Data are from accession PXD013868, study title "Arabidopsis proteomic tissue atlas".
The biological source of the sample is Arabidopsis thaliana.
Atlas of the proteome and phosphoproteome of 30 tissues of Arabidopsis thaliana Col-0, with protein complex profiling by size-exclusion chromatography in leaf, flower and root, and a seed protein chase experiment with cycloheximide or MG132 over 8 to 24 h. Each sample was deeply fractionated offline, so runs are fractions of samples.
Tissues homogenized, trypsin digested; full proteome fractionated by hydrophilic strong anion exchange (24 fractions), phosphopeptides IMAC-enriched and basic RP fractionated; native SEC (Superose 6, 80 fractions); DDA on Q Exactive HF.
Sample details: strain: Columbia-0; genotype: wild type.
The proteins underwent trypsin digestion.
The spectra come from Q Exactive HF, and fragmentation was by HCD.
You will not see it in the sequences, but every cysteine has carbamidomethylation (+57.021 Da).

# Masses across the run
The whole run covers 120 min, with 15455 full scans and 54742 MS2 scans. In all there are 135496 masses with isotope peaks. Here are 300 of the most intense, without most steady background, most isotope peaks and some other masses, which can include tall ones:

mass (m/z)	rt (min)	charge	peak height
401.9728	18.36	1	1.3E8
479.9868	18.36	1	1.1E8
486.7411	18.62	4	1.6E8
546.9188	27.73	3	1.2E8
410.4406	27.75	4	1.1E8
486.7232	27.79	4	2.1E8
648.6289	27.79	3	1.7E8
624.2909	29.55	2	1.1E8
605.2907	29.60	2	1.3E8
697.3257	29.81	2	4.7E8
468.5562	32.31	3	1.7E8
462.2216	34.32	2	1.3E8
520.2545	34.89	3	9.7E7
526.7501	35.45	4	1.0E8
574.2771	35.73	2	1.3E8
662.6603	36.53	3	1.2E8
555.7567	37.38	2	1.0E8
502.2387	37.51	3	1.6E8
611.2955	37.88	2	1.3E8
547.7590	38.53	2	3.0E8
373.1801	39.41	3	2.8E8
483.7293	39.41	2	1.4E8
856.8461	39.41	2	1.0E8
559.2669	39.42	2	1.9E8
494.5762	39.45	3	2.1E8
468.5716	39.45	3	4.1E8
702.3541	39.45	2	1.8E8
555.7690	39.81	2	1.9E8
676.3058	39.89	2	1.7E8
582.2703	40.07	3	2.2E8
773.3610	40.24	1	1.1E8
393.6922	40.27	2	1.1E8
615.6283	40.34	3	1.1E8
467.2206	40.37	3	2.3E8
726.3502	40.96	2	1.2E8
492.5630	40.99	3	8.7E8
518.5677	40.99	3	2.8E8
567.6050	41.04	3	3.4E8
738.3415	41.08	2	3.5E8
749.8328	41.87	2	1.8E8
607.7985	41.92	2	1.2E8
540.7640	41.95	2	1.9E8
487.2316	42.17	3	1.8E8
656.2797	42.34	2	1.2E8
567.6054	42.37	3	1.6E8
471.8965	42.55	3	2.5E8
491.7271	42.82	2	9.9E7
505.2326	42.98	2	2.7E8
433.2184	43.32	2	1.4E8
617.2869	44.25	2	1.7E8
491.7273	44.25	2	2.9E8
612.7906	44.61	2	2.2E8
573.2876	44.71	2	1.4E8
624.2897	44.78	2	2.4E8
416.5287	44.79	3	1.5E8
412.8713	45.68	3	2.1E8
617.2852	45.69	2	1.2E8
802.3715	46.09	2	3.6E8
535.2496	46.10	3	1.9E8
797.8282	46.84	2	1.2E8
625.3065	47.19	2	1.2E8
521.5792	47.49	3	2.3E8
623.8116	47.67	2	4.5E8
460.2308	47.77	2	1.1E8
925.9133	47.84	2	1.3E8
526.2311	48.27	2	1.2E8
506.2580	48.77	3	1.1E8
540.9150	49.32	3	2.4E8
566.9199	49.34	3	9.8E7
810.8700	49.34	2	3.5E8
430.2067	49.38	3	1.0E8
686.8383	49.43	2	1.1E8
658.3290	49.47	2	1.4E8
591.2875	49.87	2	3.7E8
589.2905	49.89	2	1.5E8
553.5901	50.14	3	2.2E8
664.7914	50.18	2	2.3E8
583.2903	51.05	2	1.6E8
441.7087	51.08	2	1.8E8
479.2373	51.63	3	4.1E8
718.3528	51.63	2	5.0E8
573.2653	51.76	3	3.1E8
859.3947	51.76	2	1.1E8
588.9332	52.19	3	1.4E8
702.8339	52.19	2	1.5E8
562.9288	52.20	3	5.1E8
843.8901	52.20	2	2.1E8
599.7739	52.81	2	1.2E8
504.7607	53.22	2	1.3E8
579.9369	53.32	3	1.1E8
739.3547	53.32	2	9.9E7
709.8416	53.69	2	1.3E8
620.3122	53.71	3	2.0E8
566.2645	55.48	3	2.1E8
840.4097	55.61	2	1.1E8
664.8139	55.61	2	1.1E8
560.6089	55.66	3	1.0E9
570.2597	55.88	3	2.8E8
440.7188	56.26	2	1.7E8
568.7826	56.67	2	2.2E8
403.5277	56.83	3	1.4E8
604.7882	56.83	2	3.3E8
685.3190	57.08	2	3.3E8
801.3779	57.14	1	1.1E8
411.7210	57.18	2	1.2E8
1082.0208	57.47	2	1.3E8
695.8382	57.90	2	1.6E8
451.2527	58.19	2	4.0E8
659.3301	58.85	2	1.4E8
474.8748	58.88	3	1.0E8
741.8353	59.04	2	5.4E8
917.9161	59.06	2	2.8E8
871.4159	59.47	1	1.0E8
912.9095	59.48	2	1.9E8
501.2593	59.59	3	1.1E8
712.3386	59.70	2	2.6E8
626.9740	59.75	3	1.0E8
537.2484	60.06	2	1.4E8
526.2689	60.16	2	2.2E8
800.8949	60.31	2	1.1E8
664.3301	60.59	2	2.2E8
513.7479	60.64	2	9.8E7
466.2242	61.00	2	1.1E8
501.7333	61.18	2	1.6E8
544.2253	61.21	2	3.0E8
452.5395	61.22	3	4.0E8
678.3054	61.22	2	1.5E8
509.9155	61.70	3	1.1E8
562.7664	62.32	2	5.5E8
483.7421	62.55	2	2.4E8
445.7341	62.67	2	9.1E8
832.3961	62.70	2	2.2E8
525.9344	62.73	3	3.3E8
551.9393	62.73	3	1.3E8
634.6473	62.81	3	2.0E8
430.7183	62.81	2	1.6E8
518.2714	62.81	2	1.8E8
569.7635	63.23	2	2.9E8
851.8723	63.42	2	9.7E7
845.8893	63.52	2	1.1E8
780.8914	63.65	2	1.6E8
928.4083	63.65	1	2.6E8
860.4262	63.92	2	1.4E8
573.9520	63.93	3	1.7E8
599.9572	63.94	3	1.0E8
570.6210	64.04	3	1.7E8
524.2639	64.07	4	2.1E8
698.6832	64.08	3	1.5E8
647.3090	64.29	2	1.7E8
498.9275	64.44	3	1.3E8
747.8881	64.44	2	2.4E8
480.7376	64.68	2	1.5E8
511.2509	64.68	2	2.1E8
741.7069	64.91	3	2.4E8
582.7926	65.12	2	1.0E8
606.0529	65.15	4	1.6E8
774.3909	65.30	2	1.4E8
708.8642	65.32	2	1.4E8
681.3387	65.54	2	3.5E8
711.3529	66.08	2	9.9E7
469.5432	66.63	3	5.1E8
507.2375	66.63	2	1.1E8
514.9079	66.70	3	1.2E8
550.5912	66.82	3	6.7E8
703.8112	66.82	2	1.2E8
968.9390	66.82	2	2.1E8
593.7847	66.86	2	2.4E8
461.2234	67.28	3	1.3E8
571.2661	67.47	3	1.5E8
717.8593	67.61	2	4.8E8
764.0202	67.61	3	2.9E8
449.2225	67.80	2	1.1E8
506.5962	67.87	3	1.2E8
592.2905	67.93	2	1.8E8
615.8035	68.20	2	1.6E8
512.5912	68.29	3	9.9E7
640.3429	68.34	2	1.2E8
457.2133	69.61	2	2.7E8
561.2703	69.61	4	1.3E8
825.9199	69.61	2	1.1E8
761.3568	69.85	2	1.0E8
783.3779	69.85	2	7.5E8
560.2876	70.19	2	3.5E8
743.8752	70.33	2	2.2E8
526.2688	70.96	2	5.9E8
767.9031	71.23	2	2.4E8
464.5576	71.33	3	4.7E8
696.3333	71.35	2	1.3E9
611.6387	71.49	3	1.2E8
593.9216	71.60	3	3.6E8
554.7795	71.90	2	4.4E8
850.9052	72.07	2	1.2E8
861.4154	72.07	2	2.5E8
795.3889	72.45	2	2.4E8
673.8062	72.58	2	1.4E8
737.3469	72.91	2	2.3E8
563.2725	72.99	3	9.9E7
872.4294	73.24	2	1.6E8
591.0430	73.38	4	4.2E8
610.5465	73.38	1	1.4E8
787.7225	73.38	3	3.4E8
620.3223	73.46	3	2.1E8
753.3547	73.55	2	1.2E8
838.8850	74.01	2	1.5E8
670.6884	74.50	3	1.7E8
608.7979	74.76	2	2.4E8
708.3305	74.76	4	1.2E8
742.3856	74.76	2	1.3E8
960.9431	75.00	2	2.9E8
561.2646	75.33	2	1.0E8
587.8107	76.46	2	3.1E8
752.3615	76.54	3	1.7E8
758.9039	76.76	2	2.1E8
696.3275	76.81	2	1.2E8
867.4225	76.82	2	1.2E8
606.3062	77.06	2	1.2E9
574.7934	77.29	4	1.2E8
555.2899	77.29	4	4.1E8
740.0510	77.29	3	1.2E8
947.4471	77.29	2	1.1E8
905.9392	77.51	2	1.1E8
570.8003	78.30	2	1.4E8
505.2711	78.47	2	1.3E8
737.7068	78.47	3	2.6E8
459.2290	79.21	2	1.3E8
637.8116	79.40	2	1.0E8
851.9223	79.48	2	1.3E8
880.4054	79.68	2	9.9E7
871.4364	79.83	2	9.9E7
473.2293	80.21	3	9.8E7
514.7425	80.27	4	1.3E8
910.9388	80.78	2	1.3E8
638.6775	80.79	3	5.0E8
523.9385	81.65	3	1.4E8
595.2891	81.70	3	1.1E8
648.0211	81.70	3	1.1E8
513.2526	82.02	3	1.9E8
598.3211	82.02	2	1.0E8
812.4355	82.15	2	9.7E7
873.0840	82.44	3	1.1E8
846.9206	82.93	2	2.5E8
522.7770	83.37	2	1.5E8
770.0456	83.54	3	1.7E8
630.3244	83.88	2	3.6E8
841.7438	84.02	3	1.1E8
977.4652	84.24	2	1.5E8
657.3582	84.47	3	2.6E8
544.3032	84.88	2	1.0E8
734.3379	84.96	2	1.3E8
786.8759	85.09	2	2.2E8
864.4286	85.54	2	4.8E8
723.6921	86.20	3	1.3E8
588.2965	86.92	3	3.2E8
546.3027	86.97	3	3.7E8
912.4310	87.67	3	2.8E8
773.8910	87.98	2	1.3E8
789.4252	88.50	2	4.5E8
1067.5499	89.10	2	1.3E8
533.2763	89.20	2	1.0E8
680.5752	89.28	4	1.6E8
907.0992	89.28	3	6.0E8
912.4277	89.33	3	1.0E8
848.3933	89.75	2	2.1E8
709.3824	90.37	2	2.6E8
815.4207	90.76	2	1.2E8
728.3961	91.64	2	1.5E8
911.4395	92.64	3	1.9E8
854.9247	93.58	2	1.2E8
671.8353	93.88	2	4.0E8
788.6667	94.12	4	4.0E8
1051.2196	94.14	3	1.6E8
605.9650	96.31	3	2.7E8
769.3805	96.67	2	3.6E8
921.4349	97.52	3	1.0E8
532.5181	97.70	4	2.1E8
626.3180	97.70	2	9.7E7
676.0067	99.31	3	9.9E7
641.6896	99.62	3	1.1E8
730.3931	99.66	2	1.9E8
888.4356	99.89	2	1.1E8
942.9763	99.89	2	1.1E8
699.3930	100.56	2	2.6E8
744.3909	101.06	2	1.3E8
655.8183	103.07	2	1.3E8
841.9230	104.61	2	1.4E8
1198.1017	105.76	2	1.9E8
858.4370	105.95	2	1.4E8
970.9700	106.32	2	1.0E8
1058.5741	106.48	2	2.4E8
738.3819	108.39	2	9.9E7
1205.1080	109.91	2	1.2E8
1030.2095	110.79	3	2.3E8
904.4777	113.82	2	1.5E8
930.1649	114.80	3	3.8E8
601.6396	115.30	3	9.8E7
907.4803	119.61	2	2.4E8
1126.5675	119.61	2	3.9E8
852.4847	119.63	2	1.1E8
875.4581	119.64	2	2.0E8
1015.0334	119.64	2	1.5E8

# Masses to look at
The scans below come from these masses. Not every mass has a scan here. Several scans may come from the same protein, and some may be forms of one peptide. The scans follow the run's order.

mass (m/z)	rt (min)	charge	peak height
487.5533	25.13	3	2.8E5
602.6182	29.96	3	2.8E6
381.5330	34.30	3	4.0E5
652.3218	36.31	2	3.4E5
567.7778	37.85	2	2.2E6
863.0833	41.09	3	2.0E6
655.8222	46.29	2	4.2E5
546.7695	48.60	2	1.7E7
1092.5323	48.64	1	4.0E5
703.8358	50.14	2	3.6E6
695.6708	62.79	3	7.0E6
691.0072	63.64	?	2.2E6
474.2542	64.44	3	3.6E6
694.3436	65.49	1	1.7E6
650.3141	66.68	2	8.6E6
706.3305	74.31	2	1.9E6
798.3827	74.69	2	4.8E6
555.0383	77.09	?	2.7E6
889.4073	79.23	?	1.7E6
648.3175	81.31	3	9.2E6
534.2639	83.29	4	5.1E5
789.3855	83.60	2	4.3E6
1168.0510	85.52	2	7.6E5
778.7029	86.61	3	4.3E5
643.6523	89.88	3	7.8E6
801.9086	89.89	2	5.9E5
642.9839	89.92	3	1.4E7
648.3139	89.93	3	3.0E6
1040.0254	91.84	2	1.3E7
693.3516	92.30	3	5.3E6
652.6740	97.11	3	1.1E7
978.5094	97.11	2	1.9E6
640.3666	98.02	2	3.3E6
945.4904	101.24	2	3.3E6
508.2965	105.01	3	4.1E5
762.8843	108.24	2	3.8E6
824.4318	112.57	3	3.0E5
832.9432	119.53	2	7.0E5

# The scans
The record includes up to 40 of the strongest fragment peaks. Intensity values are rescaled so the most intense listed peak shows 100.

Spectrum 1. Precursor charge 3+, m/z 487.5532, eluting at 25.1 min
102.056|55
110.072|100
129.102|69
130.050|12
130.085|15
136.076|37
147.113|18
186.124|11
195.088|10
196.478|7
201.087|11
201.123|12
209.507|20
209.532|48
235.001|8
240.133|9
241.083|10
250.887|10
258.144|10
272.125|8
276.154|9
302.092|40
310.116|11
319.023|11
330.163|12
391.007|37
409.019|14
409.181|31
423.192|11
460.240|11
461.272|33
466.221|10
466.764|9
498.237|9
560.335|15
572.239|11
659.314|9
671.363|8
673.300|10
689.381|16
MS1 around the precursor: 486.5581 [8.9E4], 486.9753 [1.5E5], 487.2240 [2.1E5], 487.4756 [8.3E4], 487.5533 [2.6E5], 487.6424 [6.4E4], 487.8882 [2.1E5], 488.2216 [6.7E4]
Best match: HGDVYTEHVM[+15.9949]EK
Estimated confidence: confident
Protein: SWIM-type domain-containing protein (C24_LOCUS3990, A0A5S9WQD1)
Assignments:
147.113 y1
276.154 y2
423.192 y3
659.314 y5
330.163 y5++
195.088 b2
310.116 b3
409.181 b4
572.239 b5
673.300 b6
129.102 y1-H2O
130.085 y1-NH3
258.144 y2-H2O
466.221 precursor-CH4SO+++
272.125 int GDV
102.056 imm. E
110.072 imm. H
136.076 imm. Y

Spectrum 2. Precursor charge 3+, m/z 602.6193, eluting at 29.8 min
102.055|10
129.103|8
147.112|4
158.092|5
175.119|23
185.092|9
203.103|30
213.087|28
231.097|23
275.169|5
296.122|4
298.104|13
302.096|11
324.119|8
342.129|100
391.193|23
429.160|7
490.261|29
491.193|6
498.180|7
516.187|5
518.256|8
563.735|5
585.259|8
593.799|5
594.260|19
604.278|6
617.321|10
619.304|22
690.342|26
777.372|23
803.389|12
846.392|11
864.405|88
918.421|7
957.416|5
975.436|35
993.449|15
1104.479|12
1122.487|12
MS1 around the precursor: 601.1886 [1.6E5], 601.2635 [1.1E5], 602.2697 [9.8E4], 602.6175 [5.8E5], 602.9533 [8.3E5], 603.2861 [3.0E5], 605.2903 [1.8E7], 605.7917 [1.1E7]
Best match: EHSHLVNADGEVNEAGK
Estimated confidence: probable
Protein: Endo-1,4-beta-xylanase 2 (XYN2, O80596)
Assignments:
147.112 y1
275.169 y3
518.256 y5
617.321 y6
803.389 y8
918.421 y9
491.193 b4
604.278 b5
129.103 y1-H2O
102.055 a1

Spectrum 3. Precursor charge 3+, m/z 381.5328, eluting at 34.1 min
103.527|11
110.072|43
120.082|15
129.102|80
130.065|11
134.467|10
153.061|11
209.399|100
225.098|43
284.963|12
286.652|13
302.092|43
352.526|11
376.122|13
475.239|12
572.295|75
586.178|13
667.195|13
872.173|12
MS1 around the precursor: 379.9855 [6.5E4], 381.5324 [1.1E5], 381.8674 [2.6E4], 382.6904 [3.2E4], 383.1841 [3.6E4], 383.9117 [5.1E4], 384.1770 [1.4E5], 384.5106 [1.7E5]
Best match: SHFAKPNWR
Estimated confidence: probable
Protein: Respiratory burst oxidase homolog protein D (RBOHD, Q9FIJ0) (or a close relative)
Assignments:
475.239 y3
572.295 y4
286.652 y4++
352.526 y8+++
225.098 b2
110.072 imm. H
120.082 imm. F

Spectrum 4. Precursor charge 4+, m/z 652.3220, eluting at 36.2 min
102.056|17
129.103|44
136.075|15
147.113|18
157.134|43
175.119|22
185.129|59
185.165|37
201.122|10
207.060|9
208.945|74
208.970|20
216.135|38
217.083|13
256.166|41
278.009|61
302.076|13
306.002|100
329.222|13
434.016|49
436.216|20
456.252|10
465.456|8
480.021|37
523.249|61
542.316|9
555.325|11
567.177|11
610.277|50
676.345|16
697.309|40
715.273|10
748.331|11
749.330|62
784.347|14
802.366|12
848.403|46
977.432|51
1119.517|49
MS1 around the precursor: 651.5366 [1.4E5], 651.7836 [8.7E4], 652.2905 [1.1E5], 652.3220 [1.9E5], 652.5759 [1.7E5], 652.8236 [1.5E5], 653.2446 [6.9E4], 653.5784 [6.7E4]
Best match: not identified

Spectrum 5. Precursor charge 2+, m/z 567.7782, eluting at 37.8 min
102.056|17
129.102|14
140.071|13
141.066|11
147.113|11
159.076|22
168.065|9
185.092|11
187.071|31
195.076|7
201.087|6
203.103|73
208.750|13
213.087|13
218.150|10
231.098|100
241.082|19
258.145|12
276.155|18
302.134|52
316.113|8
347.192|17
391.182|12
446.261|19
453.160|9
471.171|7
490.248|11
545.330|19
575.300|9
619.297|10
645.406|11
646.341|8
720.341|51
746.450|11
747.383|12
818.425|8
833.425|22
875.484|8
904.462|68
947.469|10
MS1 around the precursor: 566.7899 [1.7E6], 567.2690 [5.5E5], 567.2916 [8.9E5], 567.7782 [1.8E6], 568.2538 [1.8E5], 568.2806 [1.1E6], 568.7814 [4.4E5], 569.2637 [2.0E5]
Best match: TEAITEVDEK
Estimated confidence: confident
Protein: Aspartokinase 1, chloroplastic (AK1, Q9LYU8)
Assignments:
147.113 y1
276.155 y2
391.182 y3
490.248 y4
619.297 y5
720.341 y6
833.425 y7
904.462 y8
231.098 b2
302.134 b3
129.102 y1-H2O
258.145 y2-H2O
213.087 b2-H2O
203.103 a2
201.087 int EA
102.056 imm. E

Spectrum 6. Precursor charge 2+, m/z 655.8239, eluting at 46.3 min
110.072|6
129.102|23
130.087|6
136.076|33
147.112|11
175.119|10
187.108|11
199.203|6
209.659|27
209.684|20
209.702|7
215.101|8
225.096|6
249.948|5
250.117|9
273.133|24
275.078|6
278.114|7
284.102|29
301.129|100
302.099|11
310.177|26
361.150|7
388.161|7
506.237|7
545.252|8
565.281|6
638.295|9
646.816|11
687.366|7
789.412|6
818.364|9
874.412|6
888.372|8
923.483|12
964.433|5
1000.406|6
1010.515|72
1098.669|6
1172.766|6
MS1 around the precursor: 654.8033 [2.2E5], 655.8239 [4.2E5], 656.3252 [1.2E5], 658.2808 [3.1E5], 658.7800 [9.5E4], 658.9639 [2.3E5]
Best match: YHSSGLNEIYK
Estimated confidence: confident
Protein: Exocyst complex component SEC15A (SEC15A, Q9LXX6)
Assignments:
147.112 y1
310.177 y2
923.483 y8
1010.515 y9
301.129 b2
388.161 b3
129.102 y1-H2O
130.087 y1-NH3
565.281 y10-H2O++
273.133 a2
646.816 precursor-H2O++
225.096 int HS
110.072 imm. H
136.076 imm. Y

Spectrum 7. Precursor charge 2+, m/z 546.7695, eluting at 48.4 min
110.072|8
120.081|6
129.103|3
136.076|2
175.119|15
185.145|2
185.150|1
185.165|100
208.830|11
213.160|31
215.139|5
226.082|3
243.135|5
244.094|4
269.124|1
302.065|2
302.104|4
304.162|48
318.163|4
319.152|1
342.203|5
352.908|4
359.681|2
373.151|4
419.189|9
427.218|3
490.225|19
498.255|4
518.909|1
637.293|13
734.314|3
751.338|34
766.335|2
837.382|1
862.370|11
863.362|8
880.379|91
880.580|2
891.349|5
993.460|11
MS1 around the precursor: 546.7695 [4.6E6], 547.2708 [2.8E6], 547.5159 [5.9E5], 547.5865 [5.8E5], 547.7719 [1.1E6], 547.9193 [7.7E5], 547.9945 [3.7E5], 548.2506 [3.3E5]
Best match: VIENFADER
Estimated confidence: confident
Protein: Exocyst complex component SEC15A (SEC15A, Q9LXX6)
Assignments:
175.119 y1
304.162 y2
419.189 y3
490.225 y4
637.293 y5
319.152 y5++
751.338 y6
880.379 y7
993.460 y8
213.160 b2
342.203 b3
734.314 y6-NH3
862.370 y7-H2O
863.362 y7-NH3
185.165 a2
215.139 int IE-CO
226.082 int EN-H2O
243.135 int IE
244.094 int EN
120.081 imm. F

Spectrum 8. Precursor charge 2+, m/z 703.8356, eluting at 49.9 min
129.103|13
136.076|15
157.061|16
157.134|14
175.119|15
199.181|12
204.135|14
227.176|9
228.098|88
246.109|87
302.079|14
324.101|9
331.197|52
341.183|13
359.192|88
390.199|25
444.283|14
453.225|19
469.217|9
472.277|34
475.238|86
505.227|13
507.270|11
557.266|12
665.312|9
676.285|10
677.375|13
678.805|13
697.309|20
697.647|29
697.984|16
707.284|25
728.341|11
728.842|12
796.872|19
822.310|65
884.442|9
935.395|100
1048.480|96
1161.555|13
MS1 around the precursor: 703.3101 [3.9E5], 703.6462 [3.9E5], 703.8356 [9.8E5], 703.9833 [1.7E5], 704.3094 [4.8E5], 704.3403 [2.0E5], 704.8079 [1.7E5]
Best match: SSAIIIDSDDGEGK
Estimated confidence: confident
Protein: Peptidyl-prolyl cis-trans isomerase FKBP43 (FKBP43, F4J9Q6)
Assignments:
204.135 y2
390.199 y4
505.227 y5
707.284 y7
822.310 y8
935.395 y9
1048.480 y10
1161.555 y11
246.109 b3
359.192 b4
472.277 b5
129.103 y1-H2O
157.061 b2-H2O
228.098 b3-H2O
341.183 b4-H2O
884.442 b9-H2O
331.197 a4
444.283 a5
199.181 int II-CO
227.176 int II

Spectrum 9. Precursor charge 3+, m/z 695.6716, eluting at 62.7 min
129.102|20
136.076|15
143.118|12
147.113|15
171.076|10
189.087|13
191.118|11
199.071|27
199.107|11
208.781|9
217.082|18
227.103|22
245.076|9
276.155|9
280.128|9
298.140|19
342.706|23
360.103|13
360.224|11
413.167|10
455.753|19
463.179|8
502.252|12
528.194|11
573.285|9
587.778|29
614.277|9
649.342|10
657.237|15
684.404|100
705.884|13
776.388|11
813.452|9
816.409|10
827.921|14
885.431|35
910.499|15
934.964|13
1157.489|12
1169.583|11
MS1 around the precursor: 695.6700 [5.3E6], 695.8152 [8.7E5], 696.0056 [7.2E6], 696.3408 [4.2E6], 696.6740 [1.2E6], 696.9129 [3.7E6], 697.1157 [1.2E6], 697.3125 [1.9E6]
Best match: ESVDDELKDSGPEPNLNVK
Estimated confidence: confident
Protein: Deoxynucleoside kinase domain-containing protein (AN1_LOCUS6234, A0A654ENJ6)
Assignments:
147.113 y1
360.224 y3
684.404 y6
342.706 y6++
813.452 y7
910.499 y8
455.753 y8++
1169.583 y11
649.342 y12++
705.884 y13++
827.921 y15++
885.431 y16++
934.964 y17++
217.082 b2
129.102 y1-H2O
199.071 b2-H2O
298.140 b3-H2O
413.167 b4-H2O
528.194 b5-H2O
657.237 b6-H2O
1157.489 b11-H2O
189.087 a2
199.107 int PE-CO
227.103 int PE
245.076 int DE
360.103 int DDE

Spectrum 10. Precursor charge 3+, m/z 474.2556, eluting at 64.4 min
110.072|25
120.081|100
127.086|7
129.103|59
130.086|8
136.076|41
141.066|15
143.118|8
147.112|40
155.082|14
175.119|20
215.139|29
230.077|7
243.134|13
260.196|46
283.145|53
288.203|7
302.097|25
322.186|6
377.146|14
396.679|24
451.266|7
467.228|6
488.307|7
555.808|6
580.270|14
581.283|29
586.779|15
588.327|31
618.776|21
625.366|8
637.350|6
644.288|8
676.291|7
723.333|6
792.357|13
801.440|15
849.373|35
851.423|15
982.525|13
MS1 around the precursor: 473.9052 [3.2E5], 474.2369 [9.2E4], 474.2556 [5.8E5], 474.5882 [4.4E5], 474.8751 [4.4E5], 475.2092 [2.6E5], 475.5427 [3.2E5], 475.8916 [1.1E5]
Best match: FYKDEIHLDLK
Estimated confidence: confident
Protein: Peptidyl-prolyl cis-trans isomerase CYP59 (CYP59, Q6Q151)
Assignments:
147.112 y1
260.196 y2
488.307 y4
625.366 y5
982.525 y8
555.808 y9++
637.350 y10++
467.228 b7++
581.283 b9++
129.103 y1-H2O
130.086 y1-NH3
283.145 a2
215.139 int EI-CO
243.134 int EI
110.072 imm. H
120.081 imm. F
136.076 imm. Y

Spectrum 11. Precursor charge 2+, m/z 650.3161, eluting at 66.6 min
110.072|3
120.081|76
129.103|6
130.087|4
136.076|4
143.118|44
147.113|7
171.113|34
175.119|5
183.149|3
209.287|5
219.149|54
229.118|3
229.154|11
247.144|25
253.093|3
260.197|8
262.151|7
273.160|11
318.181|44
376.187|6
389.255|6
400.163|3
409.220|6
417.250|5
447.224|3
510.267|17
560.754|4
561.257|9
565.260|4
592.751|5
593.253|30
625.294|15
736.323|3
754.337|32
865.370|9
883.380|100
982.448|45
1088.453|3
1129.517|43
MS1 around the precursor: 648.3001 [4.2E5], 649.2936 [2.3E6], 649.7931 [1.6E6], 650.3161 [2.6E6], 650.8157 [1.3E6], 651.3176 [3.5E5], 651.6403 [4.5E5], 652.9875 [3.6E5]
Best match: AVFVEEDTFSR
Estimated confidence: confident
Protein: Tropomyosin (At5g64180, A0A654GDW6)
Assignments:
175.119 y1
262.151 y2
409.220 y3
510.267 y4
625.294 y5
754.337 y6
883.380 y7
982.448 y8
1129.517 y9
565.260 y9++
171.113 b2
318.181 b3
417.250 b4
736.323 y6-H2O
865.370 y7-H2O
143.118 a2
389.255 a4
219.149 int VF-CO
229.118 int VE
247.144 int VF
376.187 int FVE
120.081 imm. F

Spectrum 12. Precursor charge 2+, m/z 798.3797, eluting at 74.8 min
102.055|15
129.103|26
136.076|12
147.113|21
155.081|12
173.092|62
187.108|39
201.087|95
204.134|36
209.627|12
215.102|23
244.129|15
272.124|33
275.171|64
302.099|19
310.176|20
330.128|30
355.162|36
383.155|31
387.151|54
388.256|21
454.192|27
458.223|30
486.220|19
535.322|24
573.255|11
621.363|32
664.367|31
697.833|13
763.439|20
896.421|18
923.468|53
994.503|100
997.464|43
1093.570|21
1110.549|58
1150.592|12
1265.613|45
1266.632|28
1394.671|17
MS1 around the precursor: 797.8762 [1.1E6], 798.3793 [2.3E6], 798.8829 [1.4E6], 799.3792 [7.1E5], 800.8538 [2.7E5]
Best match: DVDGVLTCDPTIYK
Estimated confidence: probable
Protein: Aspartokinase 1, chloroplastic (AK1, Q9LYU8)
Assignments:
147.113 y1
310.176 y2
621.363 y5
896.421 y7
997.464 y8
1110.549 y9
1266.632 y11
215.102 b2
330.128 b3
387.151 b4
486.220 b5
129.103 y1-H2O
187.108 a2
458.223 a5
272.124 int VDG
136.076 imm. Y
Apparently also in the isolation window: AEEDGVACVEFIAGK, 2+, precursor 797.88. Ions: b2 201.087, y2 204.134, y3 275.171, y4 388.256, y5 535.322, y6 664.367, y7 763.439, y8 923.468, y9 994.503, y10 1093.570, y11 1150.592, y12 1265.613

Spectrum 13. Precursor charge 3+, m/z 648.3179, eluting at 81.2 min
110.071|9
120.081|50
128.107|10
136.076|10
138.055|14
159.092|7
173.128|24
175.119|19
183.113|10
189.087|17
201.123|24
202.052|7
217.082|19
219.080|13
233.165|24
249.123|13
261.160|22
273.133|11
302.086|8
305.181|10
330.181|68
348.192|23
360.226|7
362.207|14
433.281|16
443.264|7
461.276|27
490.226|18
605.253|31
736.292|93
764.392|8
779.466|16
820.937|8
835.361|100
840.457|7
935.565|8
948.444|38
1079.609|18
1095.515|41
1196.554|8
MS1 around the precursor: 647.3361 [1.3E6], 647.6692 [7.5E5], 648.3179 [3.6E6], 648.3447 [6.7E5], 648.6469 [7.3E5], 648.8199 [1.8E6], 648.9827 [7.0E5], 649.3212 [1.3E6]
Best match: AM[+15.9949]LGQWEEAAADLHVASK
Estimated confidence: possible
Protein: TPR repeat-containing thioredoxin TDX (TDX, Q8VWG7), if the peptide is right
Assignments:
305.181 y3
840.457 y8
219.080 b2
110.071 imm. H
159.092 imm. W

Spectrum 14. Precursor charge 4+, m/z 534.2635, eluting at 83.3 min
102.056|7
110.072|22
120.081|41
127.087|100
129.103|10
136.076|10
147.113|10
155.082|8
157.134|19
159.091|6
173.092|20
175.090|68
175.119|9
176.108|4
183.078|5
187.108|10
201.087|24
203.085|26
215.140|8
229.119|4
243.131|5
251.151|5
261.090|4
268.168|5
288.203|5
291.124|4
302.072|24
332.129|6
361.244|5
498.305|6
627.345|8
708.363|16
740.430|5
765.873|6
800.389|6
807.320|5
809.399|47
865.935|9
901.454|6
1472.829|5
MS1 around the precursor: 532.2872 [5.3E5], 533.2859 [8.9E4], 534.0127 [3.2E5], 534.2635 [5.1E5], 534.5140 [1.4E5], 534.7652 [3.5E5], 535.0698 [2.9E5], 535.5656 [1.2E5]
Best match: AMEAISDGRFDEAIEHLTK isolated at M+1
Estimated confidence: confident
Protein: TPR repeat-containing thioredoxin TDX (TDX, Q8VWG7)
Assignments:
147.113 y1
361.244 y3
498.305 y4
627.345 y5
740.430 y6
708.363 y12++
765.873 y13++
809.399 y14++
865.935 y15++
901.454 y16++
203.085 b2
332.129 b3
129.103 y1-H2O
800.389 y14-H2O++
175.090 a2
173.092 int EA-CO
183.078 int EA-H2O
201.087 int EA
215.140 int LT
251.151 int HL
261.090 int ME
102.056 imm. E
110.072 imm. H
120.081 imm. F

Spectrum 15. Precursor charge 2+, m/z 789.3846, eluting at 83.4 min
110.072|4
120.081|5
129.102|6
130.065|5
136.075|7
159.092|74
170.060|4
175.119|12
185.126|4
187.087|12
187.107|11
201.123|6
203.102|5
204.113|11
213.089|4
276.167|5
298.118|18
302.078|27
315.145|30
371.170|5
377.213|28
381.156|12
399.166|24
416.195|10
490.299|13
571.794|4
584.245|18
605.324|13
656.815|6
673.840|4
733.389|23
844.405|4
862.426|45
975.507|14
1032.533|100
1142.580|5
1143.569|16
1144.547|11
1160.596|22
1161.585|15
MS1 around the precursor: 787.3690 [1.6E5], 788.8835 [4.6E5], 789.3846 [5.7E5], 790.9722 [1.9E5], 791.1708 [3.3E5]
Best match: ETWQGLEQDITTR isolated at M+1
Estimated confidence: confident
Protein: Endo-1,4-beta-xylanase 2 (XYN2, O80596)
Assignments:
175.119 y1
276.167 y2
377.213 y3
490.299 y4
605.324 y5
733.389 y6
862.426 y7
975.507 y8
1032.533 y9
1160.596 y10
673.840 y11++
844.405 y7-H2O
1142.580 y10-H2O
1143.569 y10-NH3
571.794 y10-H2O++
213.089 b2-H2O
399.166 b3-H2O
584.245 b5-H2O
203.102 a2
315.145 int WQ
416.195 int TWQ
159.092 imm. W

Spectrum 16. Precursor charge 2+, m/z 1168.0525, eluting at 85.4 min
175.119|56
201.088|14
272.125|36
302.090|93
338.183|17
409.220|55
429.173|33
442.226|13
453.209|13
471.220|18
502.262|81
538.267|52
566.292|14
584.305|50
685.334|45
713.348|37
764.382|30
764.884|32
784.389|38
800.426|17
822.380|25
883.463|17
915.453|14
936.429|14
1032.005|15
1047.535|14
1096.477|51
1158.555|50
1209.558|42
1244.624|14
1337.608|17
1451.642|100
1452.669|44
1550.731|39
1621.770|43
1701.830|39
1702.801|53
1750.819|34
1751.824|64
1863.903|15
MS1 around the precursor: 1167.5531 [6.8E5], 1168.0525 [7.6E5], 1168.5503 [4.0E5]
Best match: EAAAQLEAVNQLCNHFEAYR isolated at M+1
Estimated confidence: confident
Protein: Vacuolar protein sorting-associated protein 53 A (VPS53, Q0WQF4)
Assignments:
175.119 y1
338.183 y2
409.220 y3
538.267 y4
685.334 y5
822.380 y6
936.429 y7
1096.477 y8
1209.558 y9
1337.608 y10
1451.642 y11
1550.731 y12
1621.770 y13
1750.819 y14
1863.903 y15
1032.005 y17++
201.088 b2
272.125 b3
471.220 b5
584.305 b6
713.348 b7
784.389 b8
883.463 b9
453.209 b5-H2O
566.292 b6-H2O
1158.555 precursor-H2O++
1751.824 y14 isotope

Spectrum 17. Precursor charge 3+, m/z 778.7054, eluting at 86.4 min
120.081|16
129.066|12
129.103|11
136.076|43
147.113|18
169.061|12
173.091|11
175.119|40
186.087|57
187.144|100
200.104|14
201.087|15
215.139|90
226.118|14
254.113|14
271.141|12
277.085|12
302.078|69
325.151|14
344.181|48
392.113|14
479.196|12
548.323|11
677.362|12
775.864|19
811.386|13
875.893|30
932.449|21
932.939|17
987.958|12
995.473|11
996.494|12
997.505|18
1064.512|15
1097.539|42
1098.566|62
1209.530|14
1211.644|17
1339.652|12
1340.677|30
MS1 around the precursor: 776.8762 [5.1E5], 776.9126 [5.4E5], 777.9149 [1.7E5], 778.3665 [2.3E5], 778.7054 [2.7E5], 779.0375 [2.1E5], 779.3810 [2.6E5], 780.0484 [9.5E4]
Best match: EAAAQLEAVNQLCNHFEAYR
Estimated confidence: probable
Protein: Vacuolar protein sorting-associated protein 53 A (VPS53, Q0WQF4)
Assignments:
175.119 y1
1209.530 y9
775.864 y12++
811.386 y13++
875.893 y14++
932.449 y15++
201.087 b2
997.505 b10
987.958 y16-NH3++
254.113 b3-H2O
325.151 b4-H2O
173.091 a2
271.141 int AAQ
120.081 imm. F
136.076 imm. Y

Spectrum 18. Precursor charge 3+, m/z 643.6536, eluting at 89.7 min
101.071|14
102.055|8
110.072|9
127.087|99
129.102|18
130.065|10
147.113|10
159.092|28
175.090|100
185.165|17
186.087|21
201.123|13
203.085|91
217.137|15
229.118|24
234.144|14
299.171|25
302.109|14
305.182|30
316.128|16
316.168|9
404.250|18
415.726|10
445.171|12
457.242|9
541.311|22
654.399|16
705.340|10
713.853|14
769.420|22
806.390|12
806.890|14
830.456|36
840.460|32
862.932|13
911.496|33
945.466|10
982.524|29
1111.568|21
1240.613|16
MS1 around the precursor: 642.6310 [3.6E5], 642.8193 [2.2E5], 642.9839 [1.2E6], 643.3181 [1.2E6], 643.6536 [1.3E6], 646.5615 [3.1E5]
Best match: AMLGQWEEAAADLHVASK isolated at M+2
Estimated confidence: confident
Protein: TPR repeat-containing thioredoxin TDX (TDX, Q8VWG7)
Assignments:
147.113 y1
234.144 y2
305.182 y3
404.250 y4
541.311 y5
654.399 y6
769.420 y7
840.460 y8
911.496 y9
982.524 y10
1111.568 y11
1240.613 y12
713.853 y13++
806.390 y15++
862.932 y16++
203.085 b2
316.168 b3
129.102 y1-H2O
705.340 y13-NH3++
175.090 a2
186.087 int GQ
201.123 int DL-CO
229.118 int DL
299.171 int LGQ
316.128 int WE
445.171 int WEE
101.071 imm. Q
102.055 imm. E
110.072 imm. H
159.092 imm. W
806.890 y15++ isotope

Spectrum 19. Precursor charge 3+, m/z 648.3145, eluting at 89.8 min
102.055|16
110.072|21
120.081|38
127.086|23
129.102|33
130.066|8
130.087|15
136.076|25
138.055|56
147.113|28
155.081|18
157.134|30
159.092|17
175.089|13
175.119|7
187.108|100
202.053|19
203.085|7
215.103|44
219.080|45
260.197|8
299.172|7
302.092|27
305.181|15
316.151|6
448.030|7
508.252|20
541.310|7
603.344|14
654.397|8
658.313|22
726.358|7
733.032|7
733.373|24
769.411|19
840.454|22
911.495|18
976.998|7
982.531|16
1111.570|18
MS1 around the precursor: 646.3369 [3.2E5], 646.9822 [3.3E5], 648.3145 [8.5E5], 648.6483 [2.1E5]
Best match: AM[+15.9949]LGQWEEAAADLHVASK
Estimated confidence: confident
Protein: TPR repeat-containing thioredoxin TDX (TDX, Q8VWG7)
Assignments:
147.113 y1
305.181 y3
541.310 y5
654.397 y6
769.411 y7
840.454 y8
911.495 y9
982.531 y10
1111.570 y11
219.080 b2
129.102 y1-H2O
130.087 y1-NH3
155.081 b2-CH4SO
299.172 int LGQ
102.055 imm. E
110.072 imm. H
159.092 imm. W

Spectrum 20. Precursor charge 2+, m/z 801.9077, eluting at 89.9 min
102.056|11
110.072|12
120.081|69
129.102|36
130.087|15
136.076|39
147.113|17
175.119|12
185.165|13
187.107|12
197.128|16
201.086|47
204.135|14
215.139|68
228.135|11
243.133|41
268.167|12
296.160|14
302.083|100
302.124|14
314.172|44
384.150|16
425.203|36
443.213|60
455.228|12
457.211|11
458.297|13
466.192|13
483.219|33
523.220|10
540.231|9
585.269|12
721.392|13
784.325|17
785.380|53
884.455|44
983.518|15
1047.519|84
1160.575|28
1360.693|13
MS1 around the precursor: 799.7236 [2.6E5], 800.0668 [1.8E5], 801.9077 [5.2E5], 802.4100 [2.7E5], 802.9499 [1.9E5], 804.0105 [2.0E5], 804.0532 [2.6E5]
Best match: ELAEIYVSLQM[+15.9949]YK
Estimated confidence: confident
Protein: ER membrane protein complex subunit 2 (AT9943_LOCUS10125, A0A7G2EFN1)
Assignments:
147.113 y1
457.211 y3
585.269 y4
785.380 y6
884.455 y7
1047.519 y8
1360.693 y11
243.133 b2
314.172 b3
443.213 b4
129.102 y1-H2O
130.087 y1-NH3
721.392 y6-CH4SO
983.518 y8-CH4SO
296.160 b3-H2O
425.203 b4-H2O
102.056 a1
215.139 a2
187.107 int VS
201.086 int AE
136.076 imm. Y

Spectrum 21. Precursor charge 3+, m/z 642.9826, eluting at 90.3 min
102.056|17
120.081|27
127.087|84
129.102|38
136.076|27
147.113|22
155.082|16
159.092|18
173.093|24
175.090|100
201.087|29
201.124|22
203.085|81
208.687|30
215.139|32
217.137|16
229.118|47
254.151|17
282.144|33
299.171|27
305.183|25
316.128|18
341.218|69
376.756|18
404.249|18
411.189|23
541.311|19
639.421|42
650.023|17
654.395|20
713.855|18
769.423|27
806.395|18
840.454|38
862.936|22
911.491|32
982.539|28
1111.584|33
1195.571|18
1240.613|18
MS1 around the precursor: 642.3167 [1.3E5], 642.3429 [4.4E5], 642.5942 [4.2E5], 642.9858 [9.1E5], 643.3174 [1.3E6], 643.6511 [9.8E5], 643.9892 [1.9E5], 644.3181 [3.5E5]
Relative to scan 19, the neutral mass is about 16.00 Da lighter. Shared peaks include that scan's y3, y5, y6, y7, y8, y9, y10 and y11. Moved by the same mass: scan 19's b2 to 203.085.
Best match: AMLGQWEEAAADLHVASK
Estimated confidence: confident
Protein: TPR repeat-containing thioredoxin TDX (TDX, Q8VWG7)
Assignments:
147.113 y1
305.183 y3
404.249 y4
541.311 y5
654.395 y6
769.423 y7
840.454 y8
911.491 y9
982.539 y10
1111.584 y11
1240.613 y12
713.855 y13++
806.395 y15++
862.936 y16++
203.085 b2
129.102 y1-H2O
175.090 a2
173.093 int EA-CO
201.087 int EA
201.124 int DL-CO
229.118 int DL
299.171 int LGQ
316.128 int WE
102.056 imm. E
159.092 imm. W

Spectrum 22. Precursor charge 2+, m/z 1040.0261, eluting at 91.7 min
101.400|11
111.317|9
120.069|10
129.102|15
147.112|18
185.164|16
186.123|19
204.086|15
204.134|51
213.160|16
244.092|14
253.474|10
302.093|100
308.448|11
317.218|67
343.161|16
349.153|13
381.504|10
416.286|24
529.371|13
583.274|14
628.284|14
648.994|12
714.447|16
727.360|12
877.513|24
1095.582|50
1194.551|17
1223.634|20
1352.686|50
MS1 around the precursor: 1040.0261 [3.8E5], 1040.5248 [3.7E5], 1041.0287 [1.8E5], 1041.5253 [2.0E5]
Best match: VIGDNEVEQSMYGQLVLGK
Estimated confidence: confident
Protein: At5g45170 (At5g45170, Q6NMA9)
Assignments:
147.112 y1
204.134 y2
317.218 y3
416.286 y4
529.371 y5
714.447 y7
877.513 y8
1095.582 y10
1223.634 y11
1352.686 y12
213.160 b2
727.360 b7
129.102 y1-H2O
186.123 y2-H2O
185.164 a2
244.092 int NE
343.161 int NEV

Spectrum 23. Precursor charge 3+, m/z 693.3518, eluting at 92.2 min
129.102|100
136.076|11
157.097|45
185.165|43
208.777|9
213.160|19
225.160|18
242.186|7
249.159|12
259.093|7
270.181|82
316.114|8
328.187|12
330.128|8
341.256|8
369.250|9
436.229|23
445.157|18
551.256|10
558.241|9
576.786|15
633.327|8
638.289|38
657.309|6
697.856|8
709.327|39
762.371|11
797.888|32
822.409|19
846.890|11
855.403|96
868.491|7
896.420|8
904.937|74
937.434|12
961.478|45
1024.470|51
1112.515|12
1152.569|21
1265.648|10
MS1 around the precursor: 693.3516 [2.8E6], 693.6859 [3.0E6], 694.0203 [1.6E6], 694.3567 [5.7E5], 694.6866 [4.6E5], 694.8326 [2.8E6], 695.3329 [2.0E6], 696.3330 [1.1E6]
Best match: GVLVDAEELKSDLASDNFR
Estimated confidence: confident
Protein: Exocyst complex component SEC15A (SEC15A, Q9LXX6)
Assignments:
436.229 y3
551.256 y4
638.289 y5
709.327 y6
822.409 y7
937.434 y8
1024.470 y9
1152.569 y10
576.786 y10++
1265.648 y11
633.327 y11++
762.371 y13++
797.888 y14++
855.403 y15++
904.937 y16++
961.478 y17++
157.097 b2
270.181 b3
369.250 b4
846.890 y15-NH3++
896.420 y16-NH3++
129.102 a2
242.186 a3
341.256 a4
185.165 int VL-CO
213.160 int VL
259.093 int EE
316.114 int DAE
328.187 int LVD
330.128 int AEE
445.157 int DAEE

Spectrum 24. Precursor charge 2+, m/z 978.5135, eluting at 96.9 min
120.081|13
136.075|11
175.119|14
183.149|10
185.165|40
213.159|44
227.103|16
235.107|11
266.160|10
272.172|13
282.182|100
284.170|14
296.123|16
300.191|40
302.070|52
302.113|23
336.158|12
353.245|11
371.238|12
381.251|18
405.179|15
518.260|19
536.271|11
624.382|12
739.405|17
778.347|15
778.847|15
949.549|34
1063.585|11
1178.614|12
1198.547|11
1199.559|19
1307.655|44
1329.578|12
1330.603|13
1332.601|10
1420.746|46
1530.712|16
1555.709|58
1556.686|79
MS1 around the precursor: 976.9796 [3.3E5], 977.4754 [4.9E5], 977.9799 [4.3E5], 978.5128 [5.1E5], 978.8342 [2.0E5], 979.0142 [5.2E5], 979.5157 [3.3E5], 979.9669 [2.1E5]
Best match: AYTSLLEDNPLDQVIHK
Estimated confidence: probable
Protein: ER membrane protein complex subunit 2 (AT9943_LOCUS10125, A0A7G2EFN1)
Assignments:
284.170 y2
624.382 y5
739.405 y6
949.549 y8
1063.585 y9
1178.614 y10
1307.655 y11
1420.746 y12
235.107 b2
336.158 b3
536.271 b5
266.160 y2-H2O
405.179 b4-H2O
518.260 b5-H2O
136.075 imm. Y

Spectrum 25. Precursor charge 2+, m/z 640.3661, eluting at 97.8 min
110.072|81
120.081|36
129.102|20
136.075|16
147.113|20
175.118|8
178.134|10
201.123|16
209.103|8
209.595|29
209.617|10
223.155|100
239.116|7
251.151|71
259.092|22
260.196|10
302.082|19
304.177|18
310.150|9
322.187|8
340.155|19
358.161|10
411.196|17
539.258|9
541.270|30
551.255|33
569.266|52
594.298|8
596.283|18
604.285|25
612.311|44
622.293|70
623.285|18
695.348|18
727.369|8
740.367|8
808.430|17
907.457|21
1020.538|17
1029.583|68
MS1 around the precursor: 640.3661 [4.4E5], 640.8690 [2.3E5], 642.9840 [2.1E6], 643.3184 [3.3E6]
Best match: HIALDLDELLK
Estimated confidence: confident
Protein: hypothetical protein (At1g25320, A0A654ECT4)
Assignments:
147.113 y1
260.196 y2
1029.583 y9
251.151 b2
322.187 b3
907.457 b8
1020.538 b9
129.102 y1-H2O
304.177 b3-H2O
223.155 a2
358.161 int LDE
110.072 imm. H

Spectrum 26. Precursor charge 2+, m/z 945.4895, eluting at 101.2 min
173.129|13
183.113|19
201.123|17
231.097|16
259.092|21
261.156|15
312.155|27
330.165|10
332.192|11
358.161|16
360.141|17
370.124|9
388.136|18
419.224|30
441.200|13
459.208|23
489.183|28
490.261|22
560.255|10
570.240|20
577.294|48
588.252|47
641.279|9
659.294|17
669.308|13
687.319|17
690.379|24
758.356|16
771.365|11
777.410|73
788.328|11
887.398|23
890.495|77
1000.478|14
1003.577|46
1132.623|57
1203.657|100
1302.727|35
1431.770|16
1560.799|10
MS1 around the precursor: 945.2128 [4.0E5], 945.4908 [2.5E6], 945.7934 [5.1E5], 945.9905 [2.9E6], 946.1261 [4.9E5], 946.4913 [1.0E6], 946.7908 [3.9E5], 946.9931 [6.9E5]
Best match: VTEEEVAEIISLSASANK
Estimated confidence: confident
Protein: Respiratory burst oxidase homolog protein D (RBOHD, Q9FIJ0)
Assignments:
261.156 y2
332.192 y3
419.224 y4
490.261 y5
577.294 y6
690.379 y7
777.410 y8
890.495 y9
1003.577 y10
1132.623 y11
1203.657 y12
1302.727 y13
1431.770 y14
1560.799 y15
201.123 b2
330.165 b3
459.208 b4
588.252 b5
687.319 b6
758.356 b7
887.398 b8
1000.478 b9
183.113 b2-H2O
312.155 b3-H2O
441.200 b4-H2O
570.240 b5-H2O
669.308 b6-H2O
173.129 a2
560.255 a5
231.097 int TE
259.092 int EE
358.161 int EEV
360.141 int TEE
370.124 int EEE-H2O
388.136 int EEE
489.183 int TEEE

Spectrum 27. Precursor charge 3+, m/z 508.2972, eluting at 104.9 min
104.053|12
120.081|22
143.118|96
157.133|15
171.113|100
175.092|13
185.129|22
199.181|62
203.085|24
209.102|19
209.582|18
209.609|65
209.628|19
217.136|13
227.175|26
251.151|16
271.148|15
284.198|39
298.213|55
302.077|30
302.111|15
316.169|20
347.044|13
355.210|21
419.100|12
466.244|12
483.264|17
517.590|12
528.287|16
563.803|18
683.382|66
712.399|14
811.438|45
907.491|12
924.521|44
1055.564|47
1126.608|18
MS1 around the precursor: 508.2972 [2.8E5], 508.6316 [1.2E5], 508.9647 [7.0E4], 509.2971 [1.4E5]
Best match: VALIAMLQSLQHAK
Estimated confidence: confident
Protein: Respiratory burst oxidase homolog protein D (RBOHD, Q9FIJ0)
Assignments:
355.210 y3
483.264 y4
683.382 y6
811.438 y7
924.521 y8
1055.564 y9
528.287 y9++
1126.608 y10
563.803 y10++
712.399 y13++
171.113 b2
284.198 b3
466.244 y4-NH3
907.491 y8-NH3
143.118 a2
157.133 int AL-CO
175.092 int AM-CO
185.129 int AL
199.181 int LI-CO
203.085 int AM
209.102 int HA
227.175 int LI
298.213 int ALI
316.169 int IAM
104.053 imm. M

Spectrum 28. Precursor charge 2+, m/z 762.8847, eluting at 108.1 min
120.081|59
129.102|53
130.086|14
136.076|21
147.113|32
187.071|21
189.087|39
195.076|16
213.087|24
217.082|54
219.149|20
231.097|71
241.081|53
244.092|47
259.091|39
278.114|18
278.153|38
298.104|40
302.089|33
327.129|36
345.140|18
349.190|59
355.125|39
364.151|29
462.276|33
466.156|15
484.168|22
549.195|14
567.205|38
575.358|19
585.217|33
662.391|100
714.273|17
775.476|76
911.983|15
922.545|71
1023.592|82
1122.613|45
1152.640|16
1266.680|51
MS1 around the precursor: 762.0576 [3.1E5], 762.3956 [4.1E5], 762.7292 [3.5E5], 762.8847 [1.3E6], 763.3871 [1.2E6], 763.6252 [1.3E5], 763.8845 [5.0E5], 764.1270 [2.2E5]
Best match: EEGGETFISLLAMK
Estimated confidence: confident
Protein: Selenoprotein H (AXX17_At2g20090, A0A178VR88)
Assignments:
147.113 y1
278.153 y2
349.190 y3
462.276 y4
575.358 y5
662.391 y6
775.476 y7
922.545 y8
1023.592 y9
1152.640 y10
1266.680 y12
259.091 b2
129.102 y1-H2O
130.086 y1-NH3
241.081 b2-H2O
298.104 b3-H2O
355.125 b4-H2O
484.168 b5-H2O
585.217 b6-H2O
231.097 a2
187.071 int EG
244.092 int EGG
345.140 int GGET
120.081 imm. F

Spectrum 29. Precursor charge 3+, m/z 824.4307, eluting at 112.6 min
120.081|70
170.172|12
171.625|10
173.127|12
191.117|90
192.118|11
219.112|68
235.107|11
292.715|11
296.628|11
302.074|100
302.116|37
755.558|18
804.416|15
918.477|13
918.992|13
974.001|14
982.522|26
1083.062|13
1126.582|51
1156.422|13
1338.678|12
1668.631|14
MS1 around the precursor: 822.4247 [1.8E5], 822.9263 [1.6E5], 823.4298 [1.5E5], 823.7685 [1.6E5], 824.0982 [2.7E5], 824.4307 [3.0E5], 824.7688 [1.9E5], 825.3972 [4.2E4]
Best match: AFSSLQ[+0.9840]EVLRPQGFIEYISER isolated at M+1
Estimated confidence: possible
Other candidates: AFSSLQEVLRPQGFIEYISER isolated at M+2 [unlikely]
Deamidation and a 13C precursor both add about 1 Da.
Protein: Protein RST1 (RST1, Q7XZF5)
Assignments (top candidate):
1338.678 y11
804.416 y13++
918.477 y15++
1083.062 y18++
1126.582 y19++
219.112 b2
974.001 y16-H2O++
191.117 a2
235.107 int FS
120.081 imm. F

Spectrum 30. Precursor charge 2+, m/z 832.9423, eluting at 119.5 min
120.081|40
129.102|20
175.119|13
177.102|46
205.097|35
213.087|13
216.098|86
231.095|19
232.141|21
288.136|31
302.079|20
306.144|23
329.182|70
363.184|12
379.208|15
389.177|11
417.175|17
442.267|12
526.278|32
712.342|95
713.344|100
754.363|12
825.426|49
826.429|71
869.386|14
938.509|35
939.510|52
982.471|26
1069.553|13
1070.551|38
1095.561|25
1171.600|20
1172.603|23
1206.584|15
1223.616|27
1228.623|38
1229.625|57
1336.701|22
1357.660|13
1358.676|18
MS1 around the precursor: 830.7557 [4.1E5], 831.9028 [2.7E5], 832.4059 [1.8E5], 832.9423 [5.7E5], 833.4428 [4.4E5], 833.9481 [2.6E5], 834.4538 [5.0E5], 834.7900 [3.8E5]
Best match: TNIIQLIDYEVTDK
Estimated confidence: confident
Protein: Serine/threonine-protein kinase MPS1 (MPS1, Q84VX4)
Assignments:
363.184 y3
754.363 y6
869.386 y7
982.471 y8
1095.561 y9
1223.616 y10
1336.701 y11
216.098 b2
329.182 b3
442.267 b4
129.102 y1-H2O
1206.584 y10-NH3
Apparently also in the isolation window: GFTEGTMLIGEFFGR, 2+, precursor 831.40. Ions: y1 175.119, b2 205.097, y2 232.141, b3 306.144, y3 379.208, y4 526.278, y6 712.342, y7 825.426, y8 938.509, y9 1069.553

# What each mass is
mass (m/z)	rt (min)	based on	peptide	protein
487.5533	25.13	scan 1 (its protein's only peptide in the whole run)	HGDVYTEHVM[+15.9949]EK	SWIM-type domain-containing protein (A0A5S9WQD1) (rests on one peptide)
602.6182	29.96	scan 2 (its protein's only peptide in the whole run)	EHSHLVNADGEVNEAGK	XYN2 (rests on one peptide)
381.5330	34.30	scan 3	SHFAKPNWR	RBOHD (or a close relative)
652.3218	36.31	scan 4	unknown	-
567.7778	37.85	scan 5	TEAITEVDEK	AK1
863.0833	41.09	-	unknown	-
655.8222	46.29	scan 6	YHSSGLNEIYK	SEC15A
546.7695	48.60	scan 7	VIENFADER	SEC15A
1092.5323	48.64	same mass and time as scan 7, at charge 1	VIENFADER	SEC15A
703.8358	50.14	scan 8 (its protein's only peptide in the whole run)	SSAIIIDSDDGEGK	FKBP43 (rests on one peptide)
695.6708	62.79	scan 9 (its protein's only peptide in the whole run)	ESVDDELKDSGPEPNLNVK	Deoxynucleoside kinase domain-containing protein (A0A654ENJ6) (rests on one peptide)
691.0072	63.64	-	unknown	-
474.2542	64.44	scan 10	FYKDEIHLDLK	CYP59
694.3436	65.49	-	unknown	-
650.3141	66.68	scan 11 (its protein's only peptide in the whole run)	AVFVEEDTFSR	Tropomyosin (A0A654GDW6) (rests on one peptide)
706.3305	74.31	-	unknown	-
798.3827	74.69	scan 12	DVDGVLTCDPTIYK	AK1
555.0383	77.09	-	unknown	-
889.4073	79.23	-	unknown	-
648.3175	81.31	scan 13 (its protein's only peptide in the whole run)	AM[+15.9949]LGQWEEAAADLHVASK (uncertain)	TDX, if the peptide is right (rests on one peptide)
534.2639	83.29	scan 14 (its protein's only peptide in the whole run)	AMEAISDGRFDEAIEHLTK isolated at M+1	TDX (rests on one peptide)
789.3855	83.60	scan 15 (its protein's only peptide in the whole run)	ETWQGLEQDITTR isolated at M+1	XYN2 (rests on one peptide)
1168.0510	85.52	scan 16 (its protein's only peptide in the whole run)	EAAAQLEAVNQLCNHFEAYR isolated at M+1	VPS53 (rests on one peptide)
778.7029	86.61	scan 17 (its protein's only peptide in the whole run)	EAAAQLEAVNQLCNHFEAYR	VPS53 (rests on one peptide)
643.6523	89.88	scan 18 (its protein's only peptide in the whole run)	AMLGQWEEAAADLHVASK isolated at M+2	TDX (rests on one peptide)
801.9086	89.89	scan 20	ELAEIYVSLQM[+15.9949]YK	ER membrane protein complex subunit 2 (A0A7G2EFN1)
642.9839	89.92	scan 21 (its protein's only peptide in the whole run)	AMLGQWEEAAADLHVASK	TDX (rests on one peptide)
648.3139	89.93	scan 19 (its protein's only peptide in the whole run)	AM[+15.9949]LGQWEEAAADLHVASK	TDX (rests on one peptide)
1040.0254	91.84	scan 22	VIGDNEVEQSMYGQLVLGK	At5g45170 (Q6NMA9)
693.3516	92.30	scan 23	GVLVDAEELKSDLASDNFR	SEC15A
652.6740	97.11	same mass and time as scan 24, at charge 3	AYTSLLEDNPLDQVIHK	ER membrane protein complex subunit 2 (A0A7G2EFN1)
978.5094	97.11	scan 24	AYTSLLEDNPLDQVIHK	ER membrane protein complex subunit 2 (A0A7G2EFN1)
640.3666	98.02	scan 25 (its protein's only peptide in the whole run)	HIALDLDELLK	hypothetical protein (A0A654ECT4) (rests on one peptide)
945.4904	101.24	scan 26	VTEEEVAEIISLSASANK	RBOHD
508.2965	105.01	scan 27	VALIAMLQSLQHAK	RBOHD
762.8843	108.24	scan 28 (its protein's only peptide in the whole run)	EEGGETFISLLAMK	Selenoprotein H (A0A178VR88) (rests on one peptide)
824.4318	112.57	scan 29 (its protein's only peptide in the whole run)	AFSSLQ[+0.9840]EVLRPQGFIEYISER isolated at M+1 (uncertain)	RST1 (rests on one peptide)
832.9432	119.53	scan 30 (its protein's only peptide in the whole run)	TNIIQLIDYEVTDK	MPS1 (rests on one peptide)

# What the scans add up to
- Scans 2 and 15: 2 peptides of Endo-1,4-beta-xylanase 2 (XYN2, O80596). These scans cover residues 56-68 and 985-1001 of its 1063 residues.
- Scans 3, 26 and 27: 3 peptides of Respiratory burst oxidase homolog protein D (RBOHD, Q9FIJ0). These scans cover residues 273-290, 836-849 and 862-870 of its 921 residues. 1 of the peptides could also come from a close relative.
- Scans 5 and 12: 2 peptides of Aspartokinase 1, chloroplastic (AK1, Q9LYU8). These scans cover residues 75-84 and 313-326 of its 569 residues.
- Scans 6, 7 and 23: 3 peptides of Exocyst complex component SEC15A (SEC15A, Q9LXX6). These scans cover residues 84-102 and 684-703 of its 790 residues.
- Scans 14, 18, 19 and 21: 2 peptides of TPR repeat-containing thioredoxin TDX (TDX, Q8VWG7). These scans cover residues 119-137 and 191-208 of its 380 residues. Scan 13 may belong here too.
- Scans 20 and 24: 2 peptides of ER membrane protein complex subunit 2 (AT9943_LOCUS10125, A0A7G2EFN1). These scans cover residues 134-150 and 185-197 of its 317 residues.